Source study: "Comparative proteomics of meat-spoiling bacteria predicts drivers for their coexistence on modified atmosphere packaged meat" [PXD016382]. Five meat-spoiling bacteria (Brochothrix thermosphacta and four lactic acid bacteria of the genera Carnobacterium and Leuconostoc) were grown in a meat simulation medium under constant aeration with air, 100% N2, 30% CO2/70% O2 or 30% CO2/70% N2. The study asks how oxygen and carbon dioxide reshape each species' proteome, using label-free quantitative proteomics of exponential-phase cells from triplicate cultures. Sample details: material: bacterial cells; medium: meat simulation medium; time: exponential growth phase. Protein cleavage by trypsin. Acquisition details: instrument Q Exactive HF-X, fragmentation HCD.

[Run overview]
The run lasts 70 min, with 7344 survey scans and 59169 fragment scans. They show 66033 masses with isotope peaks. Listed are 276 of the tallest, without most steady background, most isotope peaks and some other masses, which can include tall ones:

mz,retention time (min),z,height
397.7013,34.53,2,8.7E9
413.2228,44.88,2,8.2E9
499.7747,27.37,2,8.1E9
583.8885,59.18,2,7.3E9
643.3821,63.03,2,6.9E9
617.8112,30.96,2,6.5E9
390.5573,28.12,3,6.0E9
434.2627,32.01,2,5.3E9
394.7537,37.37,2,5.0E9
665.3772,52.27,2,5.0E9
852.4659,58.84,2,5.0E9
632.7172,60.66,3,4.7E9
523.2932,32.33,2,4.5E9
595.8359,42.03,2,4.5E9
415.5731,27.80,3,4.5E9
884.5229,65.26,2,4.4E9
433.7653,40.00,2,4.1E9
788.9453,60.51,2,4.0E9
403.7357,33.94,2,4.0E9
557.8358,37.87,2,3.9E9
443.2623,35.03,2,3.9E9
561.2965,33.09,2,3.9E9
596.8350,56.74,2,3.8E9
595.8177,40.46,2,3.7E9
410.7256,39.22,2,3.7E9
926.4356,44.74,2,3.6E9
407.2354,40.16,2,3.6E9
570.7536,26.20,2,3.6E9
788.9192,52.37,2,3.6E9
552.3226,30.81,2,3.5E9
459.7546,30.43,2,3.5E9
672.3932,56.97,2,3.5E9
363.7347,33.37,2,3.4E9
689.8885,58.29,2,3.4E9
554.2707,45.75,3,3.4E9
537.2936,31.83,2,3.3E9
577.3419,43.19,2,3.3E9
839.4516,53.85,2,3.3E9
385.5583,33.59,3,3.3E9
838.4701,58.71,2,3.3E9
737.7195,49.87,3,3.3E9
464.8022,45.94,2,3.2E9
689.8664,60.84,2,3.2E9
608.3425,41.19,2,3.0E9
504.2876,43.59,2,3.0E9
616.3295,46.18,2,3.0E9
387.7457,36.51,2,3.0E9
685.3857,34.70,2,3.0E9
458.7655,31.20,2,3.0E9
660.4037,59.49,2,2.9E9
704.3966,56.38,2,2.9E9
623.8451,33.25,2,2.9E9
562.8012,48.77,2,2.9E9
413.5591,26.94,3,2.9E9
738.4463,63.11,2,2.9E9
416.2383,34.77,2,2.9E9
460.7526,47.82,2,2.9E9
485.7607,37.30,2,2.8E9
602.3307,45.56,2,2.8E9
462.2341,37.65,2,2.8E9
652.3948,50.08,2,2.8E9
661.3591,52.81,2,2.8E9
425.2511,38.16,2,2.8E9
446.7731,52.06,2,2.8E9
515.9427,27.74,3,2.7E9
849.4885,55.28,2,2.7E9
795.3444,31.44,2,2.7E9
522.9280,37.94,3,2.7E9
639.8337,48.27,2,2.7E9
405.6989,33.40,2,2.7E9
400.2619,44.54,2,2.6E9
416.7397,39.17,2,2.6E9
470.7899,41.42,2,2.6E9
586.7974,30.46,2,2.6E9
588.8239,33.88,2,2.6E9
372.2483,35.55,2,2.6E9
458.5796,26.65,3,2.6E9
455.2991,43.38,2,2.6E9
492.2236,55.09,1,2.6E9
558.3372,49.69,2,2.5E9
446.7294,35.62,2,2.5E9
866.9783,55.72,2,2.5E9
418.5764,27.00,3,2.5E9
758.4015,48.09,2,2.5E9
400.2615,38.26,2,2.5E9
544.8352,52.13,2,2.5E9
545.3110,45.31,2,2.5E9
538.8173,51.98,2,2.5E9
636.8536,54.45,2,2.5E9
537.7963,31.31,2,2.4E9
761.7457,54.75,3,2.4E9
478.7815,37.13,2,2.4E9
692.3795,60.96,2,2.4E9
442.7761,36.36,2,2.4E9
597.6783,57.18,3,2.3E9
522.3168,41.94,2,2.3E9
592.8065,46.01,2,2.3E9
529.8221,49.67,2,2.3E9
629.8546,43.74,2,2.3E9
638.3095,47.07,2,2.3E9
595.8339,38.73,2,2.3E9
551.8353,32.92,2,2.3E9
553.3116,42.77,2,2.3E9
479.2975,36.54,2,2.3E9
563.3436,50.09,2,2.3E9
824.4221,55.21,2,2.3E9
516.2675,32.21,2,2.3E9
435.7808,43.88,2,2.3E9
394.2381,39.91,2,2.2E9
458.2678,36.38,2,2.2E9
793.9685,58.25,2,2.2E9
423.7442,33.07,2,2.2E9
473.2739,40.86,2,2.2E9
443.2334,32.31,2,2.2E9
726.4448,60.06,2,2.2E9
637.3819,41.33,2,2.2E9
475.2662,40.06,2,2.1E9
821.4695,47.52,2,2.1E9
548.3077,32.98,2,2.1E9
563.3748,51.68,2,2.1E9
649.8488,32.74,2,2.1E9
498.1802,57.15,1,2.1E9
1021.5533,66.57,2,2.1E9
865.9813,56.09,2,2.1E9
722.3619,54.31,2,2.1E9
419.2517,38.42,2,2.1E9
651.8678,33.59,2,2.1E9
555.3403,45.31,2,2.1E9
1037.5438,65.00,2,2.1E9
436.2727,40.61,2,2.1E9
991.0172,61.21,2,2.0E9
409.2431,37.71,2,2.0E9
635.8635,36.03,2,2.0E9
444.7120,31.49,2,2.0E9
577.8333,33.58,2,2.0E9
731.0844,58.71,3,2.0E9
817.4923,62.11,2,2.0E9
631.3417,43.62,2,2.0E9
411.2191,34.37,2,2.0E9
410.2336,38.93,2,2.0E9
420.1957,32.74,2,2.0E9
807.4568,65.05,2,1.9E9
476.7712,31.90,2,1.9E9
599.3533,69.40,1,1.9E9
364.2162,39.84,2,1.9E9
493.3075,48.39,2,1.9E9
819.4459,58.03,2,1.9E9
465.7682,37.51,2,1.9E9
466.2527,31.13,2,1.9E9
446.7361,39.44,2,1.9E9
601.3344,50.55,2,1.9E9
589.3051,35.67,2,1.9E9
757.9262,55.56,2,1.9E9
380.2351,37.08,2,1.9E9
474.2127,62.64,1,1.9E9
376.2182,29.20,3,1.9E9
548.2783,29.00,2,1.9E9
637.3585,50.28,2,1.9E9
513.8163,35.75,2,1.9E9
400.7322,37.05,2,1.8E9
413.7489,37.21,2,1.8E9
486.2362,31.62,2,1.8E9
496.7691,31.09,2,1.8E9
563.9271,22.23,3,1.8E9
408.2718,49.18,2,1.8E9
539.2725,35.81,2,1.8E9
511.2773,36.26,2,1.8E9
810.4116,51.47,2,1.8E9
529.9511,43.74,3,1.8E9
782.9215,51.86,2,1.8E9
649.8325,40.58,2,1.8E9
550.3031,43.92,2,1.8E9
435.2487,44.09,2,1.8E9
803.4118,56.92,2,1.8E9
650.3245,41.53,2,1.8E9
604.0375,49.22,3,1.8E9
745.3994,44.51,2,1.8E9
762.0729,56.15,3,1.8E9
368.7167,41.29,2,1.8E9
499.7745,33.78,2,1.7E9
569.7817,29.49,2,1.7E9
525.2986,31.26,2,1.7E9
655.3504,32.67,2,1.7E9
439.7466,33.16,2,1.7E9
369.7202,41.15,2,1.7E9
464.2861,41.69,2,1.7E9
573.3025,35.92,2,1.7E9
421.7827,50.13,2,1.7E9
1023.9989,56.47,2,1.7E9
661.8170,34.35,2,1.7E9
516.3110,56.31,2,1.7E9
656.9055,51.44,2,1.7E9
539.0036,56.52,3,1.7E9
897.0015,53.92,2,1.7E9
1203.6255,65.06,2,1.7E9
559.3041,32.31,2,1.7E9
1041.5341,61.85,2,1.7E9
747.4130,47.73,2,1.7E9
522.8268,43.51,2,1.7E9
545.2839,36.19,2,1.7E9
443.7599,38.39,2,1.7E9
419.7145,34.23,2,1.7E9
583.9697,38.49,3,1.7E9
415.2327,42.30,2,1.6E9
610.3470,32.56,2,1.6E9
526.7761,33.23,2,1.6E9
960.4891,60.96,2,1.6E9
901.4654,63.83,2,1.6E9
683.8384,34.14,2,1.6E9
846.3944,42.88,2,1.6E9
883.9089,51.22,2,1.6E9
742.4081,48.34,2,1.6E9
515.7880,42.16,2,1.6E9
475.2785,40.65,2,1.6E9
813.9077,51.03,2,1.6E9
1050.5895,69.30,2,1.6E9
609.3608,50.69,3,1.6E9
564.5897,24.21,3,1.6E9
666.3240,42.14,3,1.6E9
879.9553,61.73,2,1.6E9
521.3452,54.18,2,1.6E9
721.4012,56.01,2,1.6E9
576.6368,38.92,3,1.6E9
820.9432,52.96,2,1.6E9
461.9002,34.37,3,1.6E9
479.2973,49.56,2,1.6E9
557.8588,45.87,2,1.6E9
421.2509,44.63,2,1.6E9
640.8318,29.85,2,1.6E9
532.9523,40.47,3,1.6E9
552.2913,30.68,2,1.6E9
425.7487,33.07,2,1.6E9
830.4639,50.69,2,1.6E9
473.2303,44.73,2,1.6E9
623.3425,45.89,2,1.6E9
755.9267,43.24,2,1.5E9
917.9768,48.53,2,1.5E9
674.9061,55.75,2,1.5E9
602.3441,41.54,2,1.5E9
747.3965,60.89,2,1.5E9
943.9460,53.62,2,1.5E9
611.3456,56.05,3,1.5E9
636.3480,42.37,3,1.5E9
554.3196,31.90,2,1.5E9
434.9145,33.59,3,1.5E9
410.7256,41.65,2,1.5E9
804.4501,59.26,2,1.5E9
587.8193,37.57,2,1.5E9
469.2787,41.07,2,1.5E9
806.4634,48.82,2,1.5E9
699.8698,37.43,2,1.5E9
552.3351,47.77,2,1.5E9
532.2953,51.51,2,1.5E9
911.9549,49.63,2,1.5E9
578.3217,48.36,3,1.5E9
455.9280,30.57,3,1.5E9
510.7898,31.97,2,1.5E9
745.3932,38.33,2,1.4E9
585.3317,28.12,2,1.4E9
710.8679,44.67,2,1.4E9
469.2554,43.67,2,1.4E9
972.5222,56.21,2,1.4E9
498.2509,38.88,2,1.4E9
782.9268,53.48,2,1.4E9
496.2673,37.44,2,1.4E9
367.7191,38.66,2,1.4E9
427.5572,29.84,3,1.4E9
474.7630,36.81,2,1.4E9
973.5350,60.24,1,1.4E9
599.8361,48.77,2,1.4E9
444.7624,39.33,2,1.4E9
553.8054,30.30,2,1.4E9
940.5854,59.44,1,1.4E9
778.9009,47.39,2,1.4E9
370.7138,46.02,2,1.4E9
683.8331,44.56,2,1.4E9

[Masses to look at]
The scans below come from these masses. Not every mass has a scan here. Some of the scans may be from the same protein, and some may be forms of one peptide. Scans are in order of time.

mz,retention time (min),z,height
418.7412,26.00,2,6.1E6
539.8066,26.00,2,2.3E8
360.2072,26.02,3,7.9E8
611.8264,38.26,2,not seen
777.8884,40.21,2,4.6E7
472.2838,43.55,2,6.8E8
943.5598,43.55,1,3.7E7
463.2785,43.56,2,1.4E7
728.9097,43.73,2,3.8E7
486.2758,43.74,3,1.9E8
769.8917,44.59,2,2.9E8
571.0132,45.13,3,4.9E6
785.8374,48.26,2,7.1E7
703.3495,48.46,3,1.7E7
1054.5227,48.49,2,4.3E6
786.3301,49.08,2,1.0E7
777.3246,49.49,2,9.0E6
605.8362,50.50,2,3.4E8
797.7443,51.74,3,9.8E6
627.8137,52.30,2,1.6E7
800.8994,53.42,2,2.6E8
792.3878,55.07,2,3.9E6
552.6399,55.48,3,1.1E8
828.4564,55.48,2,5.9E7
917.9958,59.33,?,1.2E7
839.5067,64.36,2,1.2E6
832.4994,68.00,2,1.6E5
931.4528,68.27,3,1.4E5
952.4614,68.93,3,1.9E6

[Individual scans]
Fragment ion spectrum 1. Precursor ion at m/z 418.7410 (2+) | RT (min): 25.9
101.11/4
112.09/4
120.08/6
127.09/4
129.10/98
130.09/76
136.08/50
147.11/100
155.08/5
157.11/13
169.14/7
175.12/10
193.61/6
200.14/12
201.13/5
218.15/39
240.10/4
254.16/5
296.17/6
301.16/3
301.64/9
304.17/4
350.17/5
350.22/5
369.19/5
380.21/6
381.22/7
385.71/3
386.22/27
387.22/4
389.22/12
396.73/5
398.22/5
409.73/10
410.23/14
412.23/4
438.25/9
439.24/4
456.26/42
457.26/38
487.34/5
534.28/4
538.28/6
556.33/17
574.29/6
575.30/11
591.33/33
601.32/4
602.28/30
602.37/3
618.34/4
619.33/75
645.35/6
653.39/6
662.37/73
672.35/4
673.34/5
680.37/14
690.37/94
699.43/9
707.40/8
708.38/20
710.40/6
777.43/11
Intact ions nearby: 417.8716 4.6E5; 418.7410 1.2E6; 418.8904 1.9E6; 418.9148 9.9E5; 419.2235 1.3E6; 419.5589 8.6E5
Assigned peaks: 147.11 y1 +K | 218.15 y2 +A | 381.22 y3 +Y | 680.37 y6 +PTT | 254.16 b2 +RP | 456.26 b4 +TT | 619.33 b5 +Y | 690.37 b6 +A | 129.10 y1-H2O | 130.09 y1-NH3 | 200.14 y2-H2O | 201.13 y2-NH3 | 438.25 b4-H2O | 439.24 b4-NH3 | 601.32 b5-H2O | 301.16 b5-H2O^2 | 672.35 b6-H2O | 673.34 b6-NH3 | 591.33 a5 | 662.37 a6 | 409.73 precursor-H2O^2 | 410.23 precursor-NH3^2 | 101.11 immonium K | 112.09 immonium R-NH3 | 136.08 immonium Y
Top hit: RPTTYAK [secure, 99%]
Protein: Peptide ABC transporter substrate-binding protein (oppA, A0A1D2KMJ9)

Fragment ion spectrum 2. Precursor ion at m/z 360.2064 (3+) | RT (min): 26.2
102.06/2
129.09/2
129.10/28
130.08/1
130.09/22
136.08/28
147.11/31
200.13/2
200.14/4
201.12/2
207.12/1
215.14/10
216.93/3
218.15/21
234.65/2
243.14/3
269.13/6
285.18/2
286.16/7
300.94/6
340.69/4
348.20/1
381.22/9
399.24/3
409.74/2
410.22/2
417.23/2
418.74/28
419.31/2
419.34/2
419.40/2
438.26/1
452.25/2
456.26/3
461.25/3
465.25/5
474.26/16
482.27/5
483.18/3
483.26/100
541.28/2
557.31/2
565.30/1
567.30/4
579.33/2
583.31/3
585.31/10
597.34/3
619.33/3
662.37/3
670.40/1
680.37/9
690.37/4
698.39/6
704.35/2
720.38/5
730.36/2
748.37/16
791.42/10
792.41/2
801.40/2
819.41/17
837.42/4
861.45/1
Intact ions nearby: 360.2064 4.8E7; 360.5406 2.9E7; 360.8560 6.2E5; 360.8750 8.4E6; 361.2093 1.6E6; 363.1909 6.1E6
Relative to scan 1, this peptide measures about 242.13 Da heavier. The two peak together, so the shorter may have broken off the longer in the ion source. Shared peaks include scan 1's y1, y2, y3 and y6. Moved by the same mass: that scan's b4 to 698.39 (b6 here), b5 to 861.45 (b7 here).
Assigned peaks: 147.11 y1 +K | 218.15 y2 +A | 381.22 y3 +Y | 482.27 y4 +T | 583.31 y5 +T | 680.37 y6 +P | 340.69 y6^2 | 418.74 y7^2 +R | 483.26 y8^2 +E | 243.14 b2 +LE | 399.24 b3 +R | 200.13 b3^2 | 597.34 b5 +PT | 698.39 b6 +T | 861.45 b7 +Y | 129.10 y1-H2O | 130.09 y1-NH3 | 200.14 y2-H2O | 201.12 y2-NH3 | 565.30 y5-H2O | 662.37 y6-H2O | 409.74 y7-H2O^2 | 410.22 y7-NH3^2 | 474.26 y8-H2O^2 | 579.33 b5-H2O | 215.14 a2 | 670.40 a6 | 286.16 int. ER | 456.26 int. RPTT | 102.06 immonium E | 136.08 immonium Y
Top hit: LERPTTYAK [secure, 99%]
Protein: Peptide ABC transporter substrate-binding protein (oppA, A0A1D2KMJ9)

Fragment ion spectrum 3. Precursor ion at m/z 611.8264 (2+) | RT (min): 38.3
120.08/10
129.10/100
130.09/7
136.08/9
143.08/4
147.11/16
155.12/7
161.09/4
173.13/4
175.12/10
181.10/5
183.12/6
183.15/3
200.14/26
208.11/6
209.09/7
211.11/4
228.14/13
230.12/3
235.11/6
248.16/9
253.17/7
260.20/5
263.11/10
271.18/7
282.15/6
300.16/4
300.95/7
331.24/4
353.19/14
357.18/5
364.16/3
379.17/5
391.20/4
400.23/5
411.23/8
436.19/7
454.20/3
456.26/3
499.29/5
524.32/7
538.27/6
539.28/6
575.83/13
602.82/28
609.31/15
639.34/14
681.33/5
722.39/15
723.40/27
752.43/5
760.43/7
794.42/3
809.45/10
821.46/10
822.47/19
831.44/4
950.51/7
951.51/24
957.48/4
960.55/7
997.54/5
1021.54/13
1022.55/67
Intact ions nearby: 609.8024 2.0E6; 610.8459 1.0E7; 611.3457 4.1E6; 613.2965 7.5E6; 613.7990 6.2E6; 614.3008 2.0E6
Assigned peaks: 147.11 y1 +K | 248.16 y2 +T | 411.23 y3 +Y | 524.32 y4 +L | 639.34 y5 +N(deam) | 752.43 y6 +I | 809.45 y7 +G | 997.54 y9 +ST | 129.10 y1-H2O | 130.09 y1-NH3 | 208.11 b2-H2O | 209.09 b2-NH3 | 454.20 b5-NH3 | 681.33 b7-H2O | 957.48 b9-H2O | 602.82 precursor-H2O^2 | 136.08 immonium Y
Top hit: QPSTGIN(deam)LYTK [secure, 99%]
Protein: Peptide ABC transporter substrate-binding protein (oppA, A0A1D2KMJ9)

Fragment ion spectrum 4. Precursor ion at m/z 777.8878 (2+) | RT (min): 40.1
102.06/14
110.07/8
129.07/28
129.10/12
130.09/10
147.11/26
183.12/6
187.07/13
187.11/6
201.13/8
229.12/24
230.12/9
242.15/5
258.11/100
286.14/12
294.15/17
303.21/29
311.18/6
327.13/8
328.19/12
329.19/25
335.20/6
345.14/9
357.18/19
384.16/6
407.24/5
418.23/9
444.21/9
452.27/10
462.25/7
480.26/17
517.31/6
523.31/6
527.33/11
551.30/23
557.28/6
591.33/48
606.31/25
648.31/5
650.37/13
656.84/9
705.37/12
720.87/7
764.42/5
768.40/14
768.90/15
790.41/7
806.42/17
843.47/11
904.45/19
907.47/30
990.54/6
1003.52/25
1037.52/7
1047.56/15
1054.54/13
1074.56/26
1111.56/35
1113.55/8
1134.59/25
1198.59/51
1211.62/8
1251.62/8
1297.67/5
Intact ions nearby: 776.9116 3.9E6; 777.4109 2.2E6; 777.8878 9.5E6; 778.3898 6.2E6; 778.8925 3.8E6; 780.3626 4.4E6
Assigned peaks: 147.11 y1 +K | 294.15 y2 +M(ox) | 407.24 y3 +L | 591.33 y5 +PS | 705.37 y6 +N | 806.42 y7 +T | 907.47 y8 +T | 1054.54 y9 +F | 1111.56 y10 +G | 1198.59 y11 +S | 1297.67 y12 +V | 129.07 b2 +AG | 258.11 b3 +E | 357.18 b4 +V | 444.21 b5 +S | 648.31 b7 +GF | 129.10 y1-H2O | 130.09 y1-NH3 | 527.33 y5-CH4SO | 843.47 y8-CH4SO | 990.54 y9-CH4SO | 1037.52 y9-NH3 | 1047.56 y10-CH4SO | 1134.59 y11-CH4SO | 230.12 a3 | 329.19 a4 | 183.12 int. SL-H2O | 187.07 int. GE | 187.11 int. VS | 201.13 int. SL | 229.12 int. EV | 286.14 int. GEV | 102.06 immonium E
Top hit: AGEVSGFTTNPSLM(ox)K [secure, 99%]
Protein: Putative transaldolase (BTBSAS_120033, A0A2X0QHE5)

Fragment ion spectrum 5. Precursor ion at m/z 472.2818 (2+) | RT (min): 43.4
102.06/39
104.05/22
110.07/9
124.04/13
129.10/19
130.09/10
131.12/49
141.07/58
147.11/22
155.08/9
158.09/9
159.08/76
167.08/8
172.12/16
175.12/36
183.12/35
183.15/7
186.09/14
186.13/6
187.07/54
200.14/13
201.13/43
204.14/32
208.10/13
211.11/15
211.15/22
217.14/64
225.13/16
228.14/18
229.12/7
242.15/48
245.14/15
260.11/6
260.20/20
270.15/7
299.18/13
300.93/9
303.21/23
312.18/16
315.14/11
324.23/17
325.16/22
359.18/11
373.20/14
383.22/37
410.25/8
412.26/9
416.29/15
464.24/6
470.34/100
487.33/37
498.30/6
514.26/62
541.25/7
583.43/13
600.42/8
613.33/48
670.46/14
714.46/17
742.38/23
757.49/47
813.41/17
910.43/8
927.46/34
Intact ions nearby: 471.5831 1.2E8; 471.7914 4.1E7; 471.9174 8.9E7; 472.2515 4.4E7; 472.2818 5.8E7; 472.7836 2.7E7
Assigned peaks: 147.11 y1 +K | 260.20 y2 +I | 470.34 y4 +PL | 583.43 y5 +I | 670.46 y6 +S | 757.49 y7 +S | 187.07 b2 +GE | 129.10 y1-H2O | 130.09 y1-NH3 | 159.08 a2 | 324.23 int. IPL | 102.06 immonium E
Top hit: GESSIPLIK [secure, 99%]
Protein: Putative transaldolase (BTBSAS_120033, A0A2X0QHE5)

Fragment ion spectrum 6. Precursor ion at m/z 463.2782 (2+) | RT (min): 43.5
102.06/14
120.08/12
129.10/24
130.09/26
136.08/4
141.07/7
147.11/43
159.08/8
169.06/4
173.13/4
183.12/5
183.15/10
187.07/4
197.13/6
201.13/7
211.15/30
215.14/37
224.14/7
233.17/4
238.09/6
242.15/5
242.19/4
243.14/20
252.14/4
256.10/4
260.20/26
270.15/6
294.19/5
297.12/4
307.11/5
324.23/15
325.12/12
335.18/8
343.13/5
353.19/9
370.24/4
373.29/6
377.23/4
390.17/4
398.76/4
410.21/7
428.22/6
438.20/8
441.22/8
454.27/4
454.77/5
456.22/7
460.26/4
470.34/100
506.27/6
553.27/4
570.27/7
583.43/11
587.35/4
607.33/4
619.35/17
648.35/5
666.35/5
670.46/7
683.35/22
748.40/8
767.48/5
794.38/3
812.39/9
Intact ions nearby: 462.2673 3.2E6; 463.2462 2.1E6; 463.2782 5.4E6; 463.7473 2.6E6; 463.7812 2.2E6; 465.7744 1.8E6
Against scan 5, the neutral mass is about 18.01 Da lighter. Recurring here: that scan's b2, y1, y2, y4, y5 and y6.
Assigned peaks: 147.11 y1 +K | 260.20 y2 +I | 373.29 y3 +L | 470.34 y4 +P | 583.43 y5 +I | 670.46 y6 +S | 370.24 y7^2 +S(-h2o) | 187.07 b2 +GE | 256.10 b3 +S(-h2o) | 343.13 b4 +S | 456.22 b5 +I | 553.27 b6 +P | 666.35 b7 +L | 129.10 y1-H2O | 130.09 y1-NH3 | 242.19 y2-H2O | 169.06 b2-H2O | 238.09 b3-H2O | 325.12 b4-H2O | 438.20 b5-H2O | 648.35 b7-H2O | 159.08 a2 | 428.22 a5 | 454.27 precursor-H2O^2 | 454.77 precursor-NH3^2 | 173.13 int. SI-CO | 183.12 int. SI-H2O | 183.15 int. IP-CO | 201.13 int. SI | 211.15 int. IP | 252.14 int. S(-h2o)SI-H2O | 270.15 int. S(-h2o)SI | 324.23 int. IPL | 102.06 immonium E
Top hit: GES(-h2o)SIPLIK [favoured, 80%]; or GE(-h2o)SSIPLIK [outside chance, 10%]
Protein: Putative transaldolase (BTBSAS_120033, A0A2X0QHE5)

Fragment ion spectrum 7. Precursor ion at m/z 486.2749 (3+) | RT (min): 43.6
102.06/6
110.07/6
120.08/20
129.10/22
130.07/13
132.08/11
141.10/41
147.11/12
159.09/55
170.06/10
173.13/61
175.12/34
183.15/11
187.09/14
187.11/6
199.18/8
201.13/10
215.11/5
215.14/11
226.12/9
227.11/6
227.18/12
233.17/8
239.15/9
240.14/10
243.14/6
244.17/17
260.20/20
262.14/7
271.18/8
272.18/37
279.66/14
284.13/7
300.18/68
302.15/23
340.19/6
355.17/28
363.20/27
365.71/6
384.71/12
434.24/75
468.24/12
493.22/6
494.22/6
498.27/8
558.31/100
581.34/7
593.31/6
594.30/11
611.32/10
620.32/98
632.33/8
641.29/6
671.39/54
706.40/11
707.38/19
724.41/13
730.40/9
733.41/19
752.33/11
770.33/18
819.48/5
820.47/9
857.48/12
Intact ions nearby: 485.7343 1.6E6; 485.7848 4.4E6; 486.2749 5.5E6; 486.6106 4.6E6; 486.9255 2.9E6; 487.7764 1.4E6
Assigned peaks: 175.12 y1 +R | 363.20 y3 +ST | 434.24 y4 +A | 620.32 y5 +W | 733.41 y6 +L | 611.32 b6 | 724.41 b7 +L | 302.15 y5-NH3^2 | 239.15 b2-H2O | 240.14 b2-NH3 | 120.08 b2-H2O^2 | 593.31 b6-H2O | 594.30 b6-NH3 | 706.40 b7-H2O | 707.38 b7-NH3 | 819.48 b8-H2O | 820.47 b8-NH3 | 226.12 int. PGA | 355.17 int. PGAE | 581.34 int. PGAELL | 102.06 immonium E | 159.09 immonium W
Top hit: QKPGAELLWASTR [secure, 99%]
Protein: Putative transaldolase (BTBSAS_120033, A0A2X0QHE5)

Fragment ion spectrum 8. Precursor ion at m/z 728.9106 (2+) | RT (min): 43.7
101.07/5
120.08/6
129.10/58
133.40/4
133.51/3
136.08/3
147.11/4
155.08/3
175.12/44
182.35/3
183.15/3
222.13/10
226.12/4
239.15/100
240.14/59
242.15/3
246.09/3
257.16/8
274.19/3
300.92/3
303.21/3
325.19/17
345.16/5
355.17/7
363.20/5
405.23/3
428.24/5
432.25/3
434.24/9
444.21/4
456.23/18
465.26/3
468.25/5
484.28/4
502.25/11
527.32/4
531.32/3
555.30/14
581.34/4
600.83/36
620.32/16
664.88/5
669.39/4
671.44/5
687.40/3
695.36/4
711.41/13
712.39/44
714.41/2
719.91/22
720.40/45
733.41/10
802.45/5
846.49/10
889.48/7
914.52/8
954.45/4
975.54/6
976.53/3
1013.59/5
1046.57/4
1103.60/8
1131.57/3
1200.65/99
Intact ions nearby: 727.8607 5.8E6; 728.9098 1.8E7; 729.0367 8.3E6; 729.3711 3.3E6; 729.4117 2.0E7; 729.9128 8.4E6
The same neutral mass as scan 7, at another charge and at about the same time. The peaks in common include scan 7's y1, y3, y4, y5 and y6.
Assigned peaks: 175.12 y1 +R | 363.20 y3 +ST | 434.24 y4 +A | 620.32 y5 +W | 733.41 y6 +L | 846.49 y7 +L | 975.54 y8 +E | 1046.57 y9 +A | 1103.60 y10 +G | 1200.65 y11 +P | 600.83 y11^2 | 664.88 y12^2 +K | 257.16 b2 +QK | 239.15 b2-H2O | 240.14 b2-NH3 | 465.26 b5-NH3 | 101.07 a1 | 719.91 precursor-H2O^2 | 720.40 precursor-NH3^2 | 155.08 int. PG | 226.12 int. PGA | 355.17 int. PGAE | 468.25 int. PGAEL | 581.34 int. PGAELL
Top hit: QKPGAELLWASTR [secure, 99%]
Protein: Putative transaldolase (BTBSAS_120033, A0A2X0QHE5)

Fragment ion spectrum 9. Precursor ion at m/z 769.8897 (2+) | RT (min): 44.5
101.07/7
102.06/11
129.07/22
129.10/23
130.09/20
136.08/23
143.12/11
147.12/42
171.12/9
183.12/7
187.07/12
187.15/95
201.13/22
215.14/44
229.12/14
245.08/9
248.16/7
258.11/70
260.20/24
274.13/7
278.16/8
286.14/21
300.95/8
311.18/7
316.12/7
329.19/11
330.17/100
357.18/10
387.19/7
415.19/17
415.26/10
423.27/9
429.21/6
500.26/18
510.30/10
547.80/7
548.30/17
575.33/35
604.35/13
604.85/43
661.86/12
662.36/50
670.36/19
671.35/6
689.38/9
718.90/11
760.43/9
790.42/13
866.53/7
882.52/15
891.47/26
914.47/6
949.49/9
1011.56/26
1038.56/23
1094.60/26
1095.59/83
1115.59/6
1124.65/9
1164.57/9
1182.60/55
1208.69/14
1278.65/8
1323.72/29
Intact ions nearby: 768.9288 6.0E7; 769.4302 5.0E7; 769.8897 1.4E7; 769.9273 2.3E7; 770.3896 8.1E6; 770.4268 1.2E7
Against scan 4, the neutral mass is about 16.00 Da lighter. Recurring here: that scan's b2, b3, b4 and y1. Moved by the same mass: scan 4's y2 to 278.16, y5 to 575.33, y6 to 689.38, y7 to 790.42, y8 to 891.47.
Assigned peaks: 147.12 y1 +K | 278.16 y2 +M | 575.33 y5 +PSL | 689.38 y6 +N | 790.42 y7 +T | 891.47 y8 +T | 1182.60 y11 +SGF | 129.07 b2 +AG | 258.11 b3 +E | 357.18 b4 +V | 129.10 y1-H2O | 130.09 y1-NH3 | 101.07 a2 | 329.19 a4 | 102.06 immonium E
Top hit: AGEVSGFTTNPSLMK [secure, 99%]
Protein: Putative transaldolase (BTBSAS_120033, A0A2X0QHE5)
Apparently also in the isolation window: VADEIEIVGIHDTK [z=2] - 171.12 b2 | 248.16 y2 | 286.14 b3 | 415.19 b4 | 500.26 y4 | 670.36 y6 | 882.52 y8 | 1011.56 y9 | 1124.65 y10

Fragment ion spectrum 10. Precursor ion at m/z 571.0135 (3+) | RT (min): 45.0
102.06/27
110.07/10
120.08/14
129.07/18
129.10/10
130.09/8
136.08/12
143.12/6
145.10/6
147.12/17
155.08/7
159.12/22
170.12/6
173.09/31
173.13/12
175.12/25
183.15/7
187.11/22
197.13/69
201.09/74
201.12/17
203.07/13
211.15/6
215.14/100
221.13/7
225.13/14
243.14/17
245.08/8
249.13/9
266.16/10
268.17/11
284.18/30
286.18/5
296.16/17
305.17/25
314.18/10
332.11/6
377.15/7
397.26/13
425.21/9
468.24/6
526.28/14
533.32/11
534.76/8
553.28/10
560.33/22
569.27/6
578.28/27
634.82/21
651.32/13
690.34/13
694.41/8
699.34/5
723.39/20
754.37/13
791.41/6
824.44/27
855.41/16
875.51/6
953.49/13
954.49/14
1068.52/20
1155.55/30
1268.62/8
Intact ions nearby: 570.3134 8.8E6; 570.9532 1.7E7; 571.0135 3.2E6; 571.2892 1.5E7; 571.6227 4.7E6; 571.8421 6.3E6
Assigned peaks: 147.12 y1 +K | 694.41 y13^2 | 211.15 b2 +IP | 130.09 y1-NH3 | 183.15 a2
Top hit: IPITNTKGESSIPLIK [uncertain, 60%]
Protein: Putative transaldolase (BTBSAS_120033, A0A2X0QHE5), if the peptide is right

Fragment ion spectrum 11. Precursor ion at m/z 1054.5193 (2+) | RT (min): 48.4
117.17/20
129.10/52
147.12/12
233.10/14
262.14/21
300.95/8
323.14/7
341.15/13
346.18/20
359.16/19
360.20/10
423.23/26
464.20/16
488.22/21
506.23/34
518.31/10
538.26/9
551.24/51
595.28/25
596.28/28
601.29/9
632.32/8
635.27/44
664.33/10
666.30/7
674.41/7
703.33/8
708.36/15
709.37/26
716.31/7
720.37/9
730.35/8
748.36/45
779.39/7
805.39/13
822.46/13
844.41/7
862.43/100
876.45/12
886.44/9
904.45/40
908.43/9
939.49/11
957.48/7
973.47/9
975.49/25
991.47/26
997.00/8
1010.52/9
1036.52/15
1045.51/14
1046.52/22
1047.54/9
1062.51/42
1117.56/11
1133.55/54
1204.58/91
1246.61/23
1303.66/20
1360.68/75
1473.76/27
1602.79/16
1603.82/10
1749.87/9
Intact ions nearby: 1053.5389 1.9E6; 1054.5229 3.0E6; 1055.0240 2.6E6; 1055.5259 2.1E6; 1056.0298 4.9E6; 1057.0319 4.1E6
Assigned peaks: 147.12 y1 +K | 262.14 y2 +D | 464.20 y4 +SD | 551.24 y5 +S | 664.33 y6 +I | 862.43 y8 +PT | 991.47 y9 +E | 1062.51 y10 +A | 1133.55 y11 +A | 1204.58 y12 +A | 1303.66 y13 +V | 1360.68 y14 +G | 1473.76 y15 +L | 1602.79 y16 +E | 1749.87 y17 +F | 939.49 y18^2 +K | 997.00 y19^2 +D | 359.16 b3 +DDK | 506.23 b4 +F | 635.27 b5 +E | 748.36 b6 +L | 805.39 b7 +G | 904.45 b8 +V | 975.49 b9 +A | 1046.52 b10 +A | 1117.56 b11 +A | 1246.61 b12 +E | 129.10 y1-H2O | 844.41 y8-H2O | 973.47 y9-H2O | 341.15 b3-H2O | 488.22 b4-H2O | 730.35 b6-H2O | 886.44 b8-H2O | 957.48 b9-H2O | 720.37 a6 | 876.45 a8 | 1045.51 precursor-H2O^2 | 518.31 int. KFEL | 601.29 int. PTISSD
Top hit: DDKFELGVAAAEPTISSDDK [secure, 99%]
Protein: Peptide ABC transporter substrate-binding protein (oppA, A0A1D2KMJ9)

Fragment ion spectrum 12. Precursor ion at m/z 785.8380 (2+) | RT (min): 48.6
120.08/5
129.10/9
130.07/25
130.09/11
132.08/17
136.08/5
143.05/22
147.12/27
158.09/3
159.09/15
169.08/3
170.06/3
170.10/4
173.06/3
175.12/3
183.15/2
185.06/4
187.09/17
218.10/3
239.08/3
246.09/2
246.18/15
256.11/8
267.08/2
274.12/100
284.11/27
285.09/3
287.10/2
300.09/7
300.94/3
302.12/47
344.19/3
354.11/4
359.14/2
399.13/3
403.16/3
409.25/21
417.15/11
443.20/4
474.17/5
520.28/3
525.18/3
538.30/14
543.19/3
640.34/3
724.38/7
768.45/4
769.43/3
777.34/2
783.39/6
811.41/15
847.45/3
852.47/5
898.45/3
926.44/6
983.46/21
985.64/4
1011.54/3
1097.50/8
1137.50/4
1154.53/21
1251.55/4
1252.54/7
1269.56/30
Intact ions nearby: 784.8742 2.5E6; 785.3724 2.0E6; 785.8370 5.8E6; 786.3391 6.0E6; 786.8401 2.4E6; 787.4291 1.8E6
Assigned peaks: 147.12 y1 +K | 246.18 y2 +V | 409.25 y3 +Y | 538.30 y4 +E | 724.38 y5 +W | 811.41 y6 +S | 926.44 y7 +D | 983.46 y8 +G | 1097.50 y9 +N | 1154.53 y10 +G | 1269.56 y11 +D | 302.12 b2 +DW | 417.15 b3 +D | 474.17 b4 +G | 129.10 y1-H2O | 130.09 y1-NH3 | 520.28 y4-H2O | 1137.50 y10-NH3 | 1251.55 y11-H2O | 1252.54 y11-NH3 | 284.11 b2-H2O | 399.13 b3-H2O | 274.12 a2 | 173.06 int. DG | 287.10 int. DGN | 359.14 int. WDG | 403.16 int. SWE | 136.08 immonium Y | 159.09 immonium W
Top hit: DWDGNGDSWEYVK [secure, 99%]
Protein: Peptide ABC transporter substrate-binding protein (oppA, A0A1D2KMJ9)

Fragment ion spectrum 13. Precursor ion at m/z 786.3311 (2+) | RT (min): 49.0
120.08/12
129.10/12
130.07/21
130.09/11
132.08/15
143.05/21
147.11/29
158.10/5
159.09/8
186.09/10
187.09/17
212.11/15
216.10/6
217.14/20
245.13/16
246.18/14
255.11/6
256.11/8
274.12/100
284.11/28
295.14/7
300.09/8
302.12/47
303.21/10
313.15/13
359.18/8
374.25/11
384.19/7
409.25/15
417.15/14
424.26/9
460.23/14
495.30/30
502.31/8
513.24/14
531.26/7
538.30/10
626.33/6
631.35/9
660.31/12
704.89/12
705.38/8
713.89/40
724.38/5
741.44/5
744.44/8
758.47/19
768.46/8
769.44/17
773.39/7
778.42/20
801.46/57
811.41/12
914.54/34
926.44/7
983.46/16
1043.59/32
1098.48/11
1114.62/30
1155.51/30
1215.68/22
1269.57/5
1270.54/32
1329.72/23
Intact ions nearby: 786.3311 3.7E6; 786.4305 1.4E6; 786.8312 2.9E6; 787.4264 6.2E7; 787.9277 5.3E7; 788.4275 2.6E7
Compared with scan 12, this peptide measures about 0.99 Da heavier. The peaks in common include scan 12's y1, y2, y3, y4, y5, y6, y7 and y8. Shifted by that mass: scan 12's y9 to 1098.48, y10 to 1155.51, y11 to 1270.54.
Assigned peaks: 147.11 y1 +K | 246.18 y2 +V | 409.25 y3 +Y | 538.30 y4 +E | 724.38 y5 +W | 811.41 y6 +S | 926.44 y7 +D | 983.46 y8 +G | 1098.48 y9 +N(deam) | 1155.51 y10 +G | 1270.54 y11 +D | 302.12 b2 +DW | 417.15 b3 +D | 129.10 y1-H2O | 130.09 y1-NH3 | 284.11 b2-H2O | 274.12 a2 | 159.09 immonium W
Top hit: DWDGN(deam)GDSWEYVK [secure, 99%]
Protein: Peptide ABC transporter substrate-binding protein (oppA, A0A1D2KMJ9)

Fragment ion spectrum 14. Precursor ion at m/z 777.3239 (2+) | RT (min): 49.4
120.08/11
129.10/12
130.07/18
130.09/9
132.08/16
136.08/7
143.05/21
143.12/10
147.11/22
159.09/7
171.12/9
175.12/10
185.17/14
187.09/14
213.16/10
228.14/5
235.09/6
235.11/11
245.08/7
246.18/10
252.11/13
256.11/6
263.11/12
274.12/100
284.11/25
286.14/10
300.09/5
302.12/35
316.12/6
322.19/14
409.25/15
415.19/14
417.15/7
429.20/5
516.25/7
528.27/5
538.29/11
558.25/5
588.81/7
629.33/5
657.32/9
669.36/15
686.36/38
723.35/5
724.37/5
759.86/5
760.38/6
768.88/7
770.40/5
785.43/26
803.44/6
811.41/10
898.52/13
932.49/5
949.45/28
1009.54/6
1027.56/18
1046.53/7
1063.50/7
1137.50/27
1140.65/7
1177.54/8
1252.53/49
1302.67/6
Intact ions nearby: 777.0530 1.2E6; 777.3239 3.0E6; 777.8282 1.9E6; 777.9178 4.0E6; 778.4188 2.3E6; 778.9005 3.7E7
Against scan 12, the neutral mass is about 17.03 Da lighter. Shared peaks include that scan's b2, b3, y1, y2, y3, y4 and y6. Moved by the same mass: scan 12's y10 to 1137.50, y11 to 1252.53.
Assigned peaks: 147.11 y1 +K | 246.18 y2 +V | 409.25 y3 +Y | 538.29 y4 +E | 811.41 y6 +SW | 1137.50 y10 | 1252.53 y11 +D | 302.12 b2 +DW | 417.15 b3 +D | 129.10 y1-H2O | 130.09 y1-NH3 | 284.11 b2-H2O | 274.12 a2 | 136.08 immonium Y | 159.09 immonium W
Top hit: DWDGN(-nh3)GDSWEYVK [favoured, 70%]
Protein: Peptide ABC transporter substrate-binding protein (oppA, A0A1D2KMJ9), if the peptide is right

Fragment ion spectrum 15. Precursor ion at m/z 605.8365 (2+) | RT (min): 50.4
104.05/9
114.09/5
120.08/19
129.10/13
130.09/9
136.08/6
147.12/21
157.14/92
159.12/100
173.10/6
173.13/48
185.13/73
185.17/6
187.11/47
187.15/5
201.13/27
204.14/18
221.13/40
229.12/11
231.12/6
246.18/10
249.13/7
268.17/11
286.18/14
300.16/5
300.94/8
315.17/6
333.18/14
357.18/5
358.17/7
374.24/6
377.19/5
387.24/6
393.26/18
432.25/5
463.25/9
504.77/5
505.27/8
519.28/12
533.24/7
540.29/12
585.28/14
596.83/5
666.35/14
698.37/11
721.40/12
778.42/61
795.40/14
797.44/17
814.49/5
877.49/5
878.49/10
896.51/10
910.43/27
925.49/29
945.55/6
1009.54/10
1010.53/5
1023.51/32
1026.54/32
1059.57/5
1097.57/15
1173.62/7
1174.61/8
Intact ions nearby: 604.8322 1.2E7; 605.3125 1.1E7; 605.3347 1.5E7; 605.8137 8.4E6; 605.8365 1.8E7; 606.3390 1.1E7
Assigned peaks: 147.12 y1 +K | 246.18 y2 +V | 393.26 y3 +F | 721.40 y6 +DNV | 778.42 y7 +G | 925.49 y8 +F | 463.25 y8^2 | 1026.54 y9 +T | 1097.57 y10 +A | 185.13 b2 +IA | 286.18 b3 +T | 129.10 y1-H2O | 130.09 y1-NH3 | 504.77 y9-H2O^2 | 540.29 y10-H2O^2 | 268.17 b3-H2O | 157.14 a2 | 596.83 precursor-H2O^2 | 173.10 int. AT | 221.13 int. TF-CO | 231.12 int. TF-H2O | 249.13 int. TF | 377.19 int. ATFG | 120.08 immonium F
Top hit: IATFGDNVFVK [secure, 99%]
Protein: Putative transaldolase (BTBSAS_120033, A0A2X0QHE5)
Apparently also in the isolation window: SVLDEFSVEGK [z=2] - 187.11 b2 | 204.14 y2 | 333.18 y3 | 432.25 y4 | 519.28 y5 | 666.35 y6 | 795.40 y7 | 910.43 y8 | 1023.51 y9

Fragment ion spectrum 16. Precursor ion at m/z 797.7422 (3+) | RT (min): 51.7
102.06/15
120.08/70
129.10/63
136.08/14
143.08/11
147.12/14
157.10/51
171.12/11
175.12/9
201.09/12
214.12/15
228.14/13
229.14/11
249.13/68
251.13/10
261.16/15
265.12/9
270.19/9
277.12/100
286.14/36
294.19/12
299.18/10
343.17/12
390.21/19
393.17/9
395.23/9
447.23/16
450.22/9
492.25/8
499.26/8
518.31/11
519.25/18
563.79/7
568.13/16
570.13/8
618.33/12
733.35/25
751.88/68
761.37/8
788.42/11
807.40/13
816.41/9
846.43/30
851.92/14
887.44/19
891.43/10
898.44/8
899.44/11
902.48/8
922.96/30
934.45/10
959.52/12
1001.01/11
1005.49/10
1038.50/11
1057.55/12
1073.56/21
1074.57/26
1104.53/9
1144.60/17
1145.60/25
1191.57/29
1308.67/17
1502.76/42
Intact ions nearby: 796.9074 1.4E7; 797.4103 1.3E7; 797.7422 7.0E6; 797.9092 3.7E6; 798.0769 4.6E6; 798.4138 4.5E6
Assigned peaks: 147.12 y1 +K | 294.19 y2 +F | 395.23 y3 +T | 902.48 y7 | 1104.53 y9 +SD | 1191.57 y10 +S | 1502.76 y13 +PTI | 751.88 y13^2 | 816.41 y14^2 +E | 851.92 y15^2 +A | 887.44 y16^2 +A | 922.96 y17^2 +A | 1001.01 y19^2 +GV | 1057.55 y20^2 +L | 277.12 b2 +FE | 390.21 b3 +L | 447.23 b4 +G | 129.10 y1-H2O | 807.40 y14-H2O^2 | 249.13 a2 | 143.08 int. AA | 157.10 int. GV | 171.12 int. LG | 201.09 int. AE | 214.12 int. AAA | 228.14 int. GVA | 265.12 int. TY | 270.19 int. LGV | 299.18 int. GVAA | 343.17 int. AAAE | 102.06 immonium E | 120.08 immonium F | 136.08 immonium Y
Top hit: FELGVAAAEPTISSDDKTYTFK as its M+1 isotope [secure, 99%]
Protein: Peptide ABC transporter substrate-binding protein (oppA, A0A1D2KMJ9)

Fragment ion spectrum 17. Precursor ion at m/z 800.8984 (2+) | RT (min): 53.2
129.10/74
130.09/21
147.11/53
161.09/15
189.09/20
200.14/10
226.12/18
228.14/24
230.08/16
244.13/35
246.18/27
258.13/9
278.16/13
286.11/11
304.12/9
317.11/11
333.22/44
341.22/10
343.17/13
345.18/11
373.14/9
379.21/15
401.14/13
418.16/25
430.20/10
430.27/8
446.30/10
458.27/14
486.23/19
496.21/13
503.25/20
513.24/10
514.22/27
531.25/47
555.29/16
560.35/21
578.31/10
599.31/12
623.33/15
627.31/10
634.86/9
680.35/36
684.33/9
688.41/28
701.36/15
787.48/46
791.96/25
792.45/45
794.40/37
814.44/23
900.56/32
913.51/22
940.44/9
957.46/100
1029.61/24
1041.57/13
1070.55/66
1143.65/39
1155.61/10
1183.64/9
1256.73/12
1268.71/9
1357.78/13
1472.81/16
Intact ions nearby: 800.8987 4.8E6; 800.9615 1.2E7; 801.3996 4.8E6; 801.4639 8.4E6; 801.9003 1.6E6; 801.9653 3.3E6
Assigned peaks: 147.11 y1 +K | 278.16 y2 +M | 379.21 y3 +T | 623.33 y5 +PF | 680.35 y6 +G | 794.40 y7 +N | 957.46 y8 +Y | 1070.55 y9 +I | 1183.64 y10 +L | 189.09 b2 +TS | 304.12 b3 +D | 418.16 b4 +N | 531.25 b5 +L | 129.10 y1-H2O | 130.09 y1-NH3 | 940.44 y8-NH3 | 286.11 b3-H2O | 401.14 b4-NH3 | 513.24 b5-H2O | 514.22 b5-NH3 | 627.31 b6-NH3 | 161.09 a2 | 503.25 a5 | 317.11 int. SDN | 341.22 int. NLI | 343.17 int. DNL | 430.20 int. SDNL
Top hit: TSDNLIYNGPFTMK [secure, 99%]
Protein: Peptide ABC transporter substrate-binding protein (oppA, A0A1D2KMJ9)
Apparently also in the isolation window: KDTLNEIVQNLSVK [z=2] - 244.13 b2 | 246.18 y2 | 333.22 y3 | 345.18 b3 | 446.30 y4 | 560.35 y5 | 688.41 y6 | 701.36 b6 | 787.48 y7 | 814.44 b7 | 900.56 y8 | 913.51 b8 | 1029.61 y9 | 1041.57 b9 | 1143.65 y10 | 1155.61 b10 | 1256.73 y11 | 1268.71 b11 | 1357.78 y12 | 1472.81 y13

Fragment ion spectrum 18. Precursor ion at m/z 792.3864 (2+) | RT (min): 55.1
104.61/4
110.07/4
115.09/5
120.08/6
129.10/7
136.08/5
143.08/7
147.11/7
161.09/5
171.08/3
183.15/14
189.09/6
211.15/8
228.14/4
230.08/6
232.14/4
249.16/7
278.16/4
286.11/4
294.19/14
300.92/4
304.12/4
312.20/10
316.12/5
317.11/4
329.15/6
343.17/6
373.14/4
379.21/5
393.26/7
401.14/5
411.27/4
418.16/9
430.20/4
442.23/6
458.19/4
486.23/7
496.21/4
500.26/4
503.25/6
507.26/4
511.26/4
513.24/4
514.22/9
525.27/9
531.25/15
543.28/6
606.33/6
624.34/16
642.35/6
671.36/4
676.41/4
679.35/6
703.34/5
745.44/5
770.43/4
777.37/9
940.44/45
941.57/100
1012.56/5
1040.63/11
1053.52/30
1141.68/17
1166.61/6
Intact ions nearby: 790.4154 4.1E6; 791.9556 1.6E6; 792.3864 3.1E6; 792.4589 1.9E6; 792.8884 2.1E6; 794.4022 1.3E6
Against scan 17, the neutral mass is about 17.02 Da lighter. Recurring here: scan 17's b2, b3, b4, b5, y1, y2 and y3. Moved by the same mass: scan 17's y7 to 777.37, y8 to 940.44, y9 to 1053.52, y10 to 1166.61.
Assigned peaks: 147.11 y1 +K | 278.16 y2 +M | 379.21 y3 +T | 777.37 y7 | 940.44 y8 +Y | 1053.52 y9 +I | 1166.61 y10 +L | 189.09 b2 +TS | 304.12 b3 +D | 418.16 b4 +N | 531.25 b5 +L | 129.10 y1-H2O | 171.08 b2-H2O | 286.11 b3-H2O | 401.14 b4-NH3 | 513.24 b5-H2O | 514.22 b5-NH3 | 161.09 a2 | 503.25 a5 | 317.11 int. SDN | 343.17 int. DNL | 430.20 int. SDNL | 120.08 immonium F | 136.08 immonium Y
Top hit: TSDNLIYN(-nh3)GPFTMK [favoured, 70%]
Protein: Peptide ABC transporter substrate-binding protein (oppA, A0A1D2KMJ9), if the peptide is right

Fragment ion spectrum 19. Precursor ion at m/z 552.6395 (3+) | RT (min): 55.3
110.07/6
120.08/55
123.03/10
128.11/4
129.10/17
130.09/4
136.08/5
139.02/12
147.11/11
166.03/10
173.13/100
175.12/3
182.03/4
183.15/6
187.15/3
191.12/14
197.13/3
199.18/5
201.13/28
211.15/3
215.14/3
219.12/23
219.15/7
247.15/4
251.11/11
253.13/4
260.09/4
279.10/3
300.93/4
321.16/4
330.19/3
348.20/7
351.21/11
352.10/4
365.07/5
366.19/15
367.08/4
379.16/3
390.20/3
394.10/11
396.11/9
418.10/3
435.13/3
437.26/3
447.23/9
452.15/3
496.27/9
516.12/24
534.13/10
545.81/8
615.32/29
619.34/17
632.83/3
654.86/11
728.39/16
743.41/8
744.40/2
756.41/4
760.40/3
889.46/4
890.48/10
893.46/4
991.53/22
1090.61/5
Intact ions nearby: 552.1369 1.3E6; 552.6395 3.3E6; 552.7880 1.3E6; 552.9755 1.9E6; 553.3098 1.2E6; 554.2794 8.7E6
Assigned peaks: 147.11 y1 +K | 390.20 y3 +NE | 615.32 y5 +PQ | 743.41 y6 +K | 890.48 y7 +F | 991.53 y8 +T | 496.27 y8^2 | 1090.61 y9 +V | 545.81 y9^2 | 619.34 y10^2 +F | 654.86 y11^2 +A | 728.39 y12^2 +F | 201.13 b2 +SL | 348.20 b3 +F | 129.10 y1-H2O | 130.09 y1-NH3 | 330.19 b3-H2O | 173.13 a2 | 191.12 int. FA-CO | 219.12 int. FA | 219.15 int. FV-CO | 247.15 int. FV | 366.19 int. FAF | 120.08 immonium F
Top hit: SLFAFVTFKPQNEK [secure, 99%]
Protein: Peptide ABC transporter substrate-binding protein (oppA, A0A1D2KMJ9)

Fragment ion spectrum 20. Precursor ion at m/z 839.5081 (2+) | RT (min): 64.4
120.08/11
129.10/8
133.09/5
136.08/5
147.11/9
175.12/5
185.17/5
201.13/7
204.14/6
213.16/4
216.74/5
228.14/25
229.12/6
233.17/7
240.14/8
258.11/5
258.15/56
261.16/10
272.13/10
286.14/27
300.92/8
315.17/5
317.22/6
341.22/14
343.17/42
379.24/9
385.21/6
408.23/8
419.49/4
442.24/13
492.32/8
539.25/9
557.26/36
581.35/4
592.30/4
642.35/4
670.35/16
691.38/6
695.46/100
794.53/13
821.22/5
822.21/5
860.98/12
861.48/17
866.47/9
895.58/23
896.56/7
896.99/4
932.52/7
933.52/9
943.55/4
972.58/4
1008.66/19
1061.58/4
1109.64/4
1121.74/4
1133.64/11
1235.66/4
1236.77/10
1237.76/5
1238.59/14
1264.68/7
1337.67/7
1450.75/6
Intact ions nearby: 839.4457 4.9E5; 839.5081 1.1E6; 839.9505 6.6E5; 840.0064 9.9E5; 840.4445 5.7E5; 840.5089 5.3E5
Assigned peaks: 147.11 y1 +K | 204.14 y2 +G | 317.22 y3 +I | 695.46 y7 | 794.53 y8 +V | 895.58 y9 +T | 1008.66 y10 +I | 1121.74 y11 +I | 1236.77 y12 +D | 286.14 b2 +(cam)-DI | 343.17 b3 +G | 442.24 b4 +V | 557.26 b5 +D | 670.35 b6 +I | 129.10 y1-H2O | 539.25 b5-H2O | 866.47 b8-H2O | 258.15 a2 | 315.17 a3 | 642.35 a6 | 201.13 int. TV | 229.12 int. DI | 272.13 int. GVD | 379.24 int. PPAI | 385.21 int. IGVD | 492.32 int. PPAII
Top hit: (cam)-DIGVDIITVPPAIIGK [favoured, 70%]
Protein: Putative transaldolase (BTBSAS_120033, A0A2X0QHE5), if the peptide is right

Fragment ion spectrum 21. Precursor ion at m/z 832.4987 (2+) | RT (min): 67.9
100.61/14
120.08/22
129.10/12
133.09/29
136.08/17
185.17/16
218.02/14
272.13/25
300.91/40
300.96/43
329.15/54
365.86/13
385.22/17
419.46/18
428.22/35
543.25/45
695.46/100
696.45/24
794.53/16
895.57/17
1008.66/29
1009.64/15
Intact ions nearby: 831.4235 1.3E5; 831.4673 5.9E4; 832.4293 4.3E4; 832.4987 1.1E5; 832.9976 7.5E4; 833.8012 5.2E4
Assigned peaks: 695.46 y7 | 794.53 y8 +V | 895.57 y9 +T | 1008.66 y10 +I | 272.13 b2 +(carb)-DI | 329.15 b3 +G | 428.22 b4 +V | 543.25 b5 +D | 129.10 y1-H2O | 385.22 int. IGVD
Top hit: (carb)-DIGVDIITVPPAIIGK [probable, 90%]
Protein: Putative transaldolase (BTBSAS_120033, A0A2X0QHE5)

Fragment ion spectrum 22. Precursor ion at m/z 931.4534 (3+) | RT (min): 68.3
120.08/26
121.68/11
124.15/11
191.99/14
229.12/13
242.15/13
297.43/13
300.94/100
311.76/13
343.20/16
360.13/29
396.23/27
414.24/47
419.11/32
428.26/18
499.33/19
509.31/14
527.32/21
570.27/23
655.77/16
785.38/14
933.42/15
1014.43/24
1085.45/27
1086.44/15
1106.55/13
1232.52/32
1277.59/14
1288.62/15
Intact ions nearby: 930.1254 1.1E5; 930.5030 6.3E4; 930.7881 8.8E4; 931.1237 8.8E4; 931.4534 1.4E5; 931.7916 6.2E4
Assigned peaks: 1014.43 y8 | 1085.45 y9 +A | 1232.52 y10 +F | 242.15 b3 +AAV | 343.20 b4 +T | 414.24 b5 +A | 527.32 b6 +I | 396.23 b5-H2O | 509.31 b6-H2O | 499.33 a6 | 360.13 int. PDM(ox) | 570.27 int. PDM(ox)PL | 120.08 immonium F
Top hit: AAVTAIPDM(ox)PLSFEVFADDFETMEK as its M+2 isotope [probable, 85%]
Protein: Putative transaldolase (BTBSAS_120033, A0A2X0QHE5)

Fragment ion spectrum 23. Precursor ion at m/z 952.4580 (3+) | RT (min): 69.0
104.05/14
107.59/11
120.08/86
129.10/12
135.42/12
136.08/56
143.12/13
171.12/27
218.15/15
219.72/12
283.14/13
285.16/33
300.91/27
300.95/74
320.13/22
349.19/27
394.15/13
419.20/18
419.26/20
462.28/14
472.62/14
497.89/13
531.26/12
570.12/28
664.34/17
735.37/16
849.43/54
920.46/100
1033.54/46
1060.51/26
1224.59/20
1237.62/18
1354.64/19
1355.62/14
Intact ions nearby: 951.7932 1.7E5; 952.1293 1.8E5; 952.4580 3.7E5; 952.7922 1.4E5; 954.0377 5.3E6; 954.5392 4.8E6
Assigned peaks: 218.15 y2 +AK | 349.19 y3 +M | 462.28 y4 +I | 664.34 y6 +SD | 735.37 y7 +A | 849.43 y8 +N | 920.46 y9 +A | 1033.54 y10 +I | 1237.62 y12 +GF | 171.12 b2 +AV | 285.16 b3 +N | 1060.51 b11 | 1354.64 b13 +YM | 129.10 y1-H2O | 143.12 a2 | 283.14 int. NPA | 320.13 int. FDG | 394.15 int. MFD | 104.05 immonium M | 120.08 immonium F | 136.08 immonium Y
Top hit: AVNPATGSQYAYMFDGFIANASDIMAK as its M+2 isotope [favoured, 80%]; or AVNPATGSQ(deam)YAYMFDGFIANASDIMAK as its M+1 isotope [outside chance, 5%]
Protein: Peptide ABC transporter substrate-binding protein (oppA, A0A1D2KMJ9)

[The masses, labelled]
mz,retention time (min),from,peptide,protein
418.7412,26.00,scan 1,RPTTYAK,oppA
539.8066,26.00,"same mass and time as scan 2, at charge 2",LERPTTYAK,oppA
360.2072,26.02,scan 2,LERPTTYAK,oppA
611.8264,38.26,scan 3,QPSTGIN(deam)LYTK,oppA
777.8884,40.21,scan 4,AGEVSGFTTNPSLM(ox)K,Putative transaldolase (A0A2X0QHE5)
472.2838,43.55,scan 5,GESSIPLIK,Putative transaldolase (A0A2X0QHE5)
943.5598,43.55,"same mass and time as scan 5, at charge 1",GESSIPLIK,Putative transaldolase (A0A2X0QHE5)
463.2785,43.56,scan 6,GES(-h2o)SIPLIK (site uncertain),Putative transaldolase (A0A2X0QHE5)
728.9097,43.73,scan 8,QKPGAELLWASTR,Putative transaldolase (A0A2X0QHE5)
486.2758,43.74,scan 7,QKPGAELLWASTR,Putative transaldolase (A0A2X0QHE5)
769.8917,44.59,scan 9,AGEVSGFTTNPSLMK,Putative transaldolase (A0A2X0QHE5)
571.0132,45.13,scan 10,IPITNTKGESSIPLIK (uncertain),"Putative transaldolase (A0A2X0QHE5), if the peptide is right"
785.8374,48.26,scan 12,DWDGNGDSWEYVK,oppA
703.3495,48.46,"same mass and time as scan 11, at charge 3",DDKFELGVAAAEPTISSDDK,oppA
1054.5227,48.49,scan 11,DDKFELGVAAAEPTISSDDK,oppA
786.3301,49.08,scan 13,DWDGN(deam)GDSWEYVK,oppA
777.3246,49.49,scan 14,DWDGN(-nh3)GDSWEYVK (uncertain),"oppA, if the peptide is right"
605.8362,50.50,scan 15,IATFGDNVFVK,Putative transaldolase (A0A2X0QHE5)
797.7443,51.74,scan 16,FELGVAAAEPTISSDDKTYTFK as its M+1 isotope,oppA
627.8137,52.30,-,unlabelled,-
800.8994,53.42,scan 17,TSDNLIYNGPFTMK,oppA
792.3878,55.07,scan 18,TSDNLIYN(-nh3)GPFTMK (uncertain),"oppA, if the peptide is right"
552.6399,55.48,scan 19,SLFAFVTFKPQNEK,oppA
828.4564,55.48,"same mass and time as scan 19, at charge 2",SLFAFVTFKPQNEK,oppA
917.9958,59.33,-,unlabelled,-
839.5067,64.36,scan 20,(cam)-DIGVDIITVPPAIIGK (uncertain),"Putative transaldolase (A0A2X0QHE5), if the peptide is right"
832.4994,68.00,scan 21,(carb)-DIGVDIITVPPAIIGK,Putative transaldolase (A0A2X0QHE5)
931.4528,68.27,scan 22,AAVTAIPDM(ox)PLSFEVFADDFETMEK as its M+2 isotope,Putative transaldolase (A0A2X0QHE5)
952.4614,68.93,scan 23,AVNPATGSQYAYMFDGFIANASDIMAK as its M+2 isotope (uncertain),oppA

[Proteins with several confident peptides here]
- Scans 1, 2, 3, 11, 12, 13, 16, 17, 19 and 23: 9 peptides of Peptide ABC transporter substrate-binding protein (oppA, A0A1D2KMJ9). These scans cover residues 79-103, 128-154, 175-197, 209-235 and 257-267 of its 554 residues. Scans 14 and 18 may belong here too.
- Scans 4, 5, 6, 7, 8, 9, 15, 21 and 22: 6 peptides of Putative transaldolase (BTBSAS_120033, A0A2X0QHE5). These scans cover residues 23-37, 50-74, 79-89, 97-105, 167-179 and 189-204 of its 235 residues. Scans 10 and 20 may belong here too.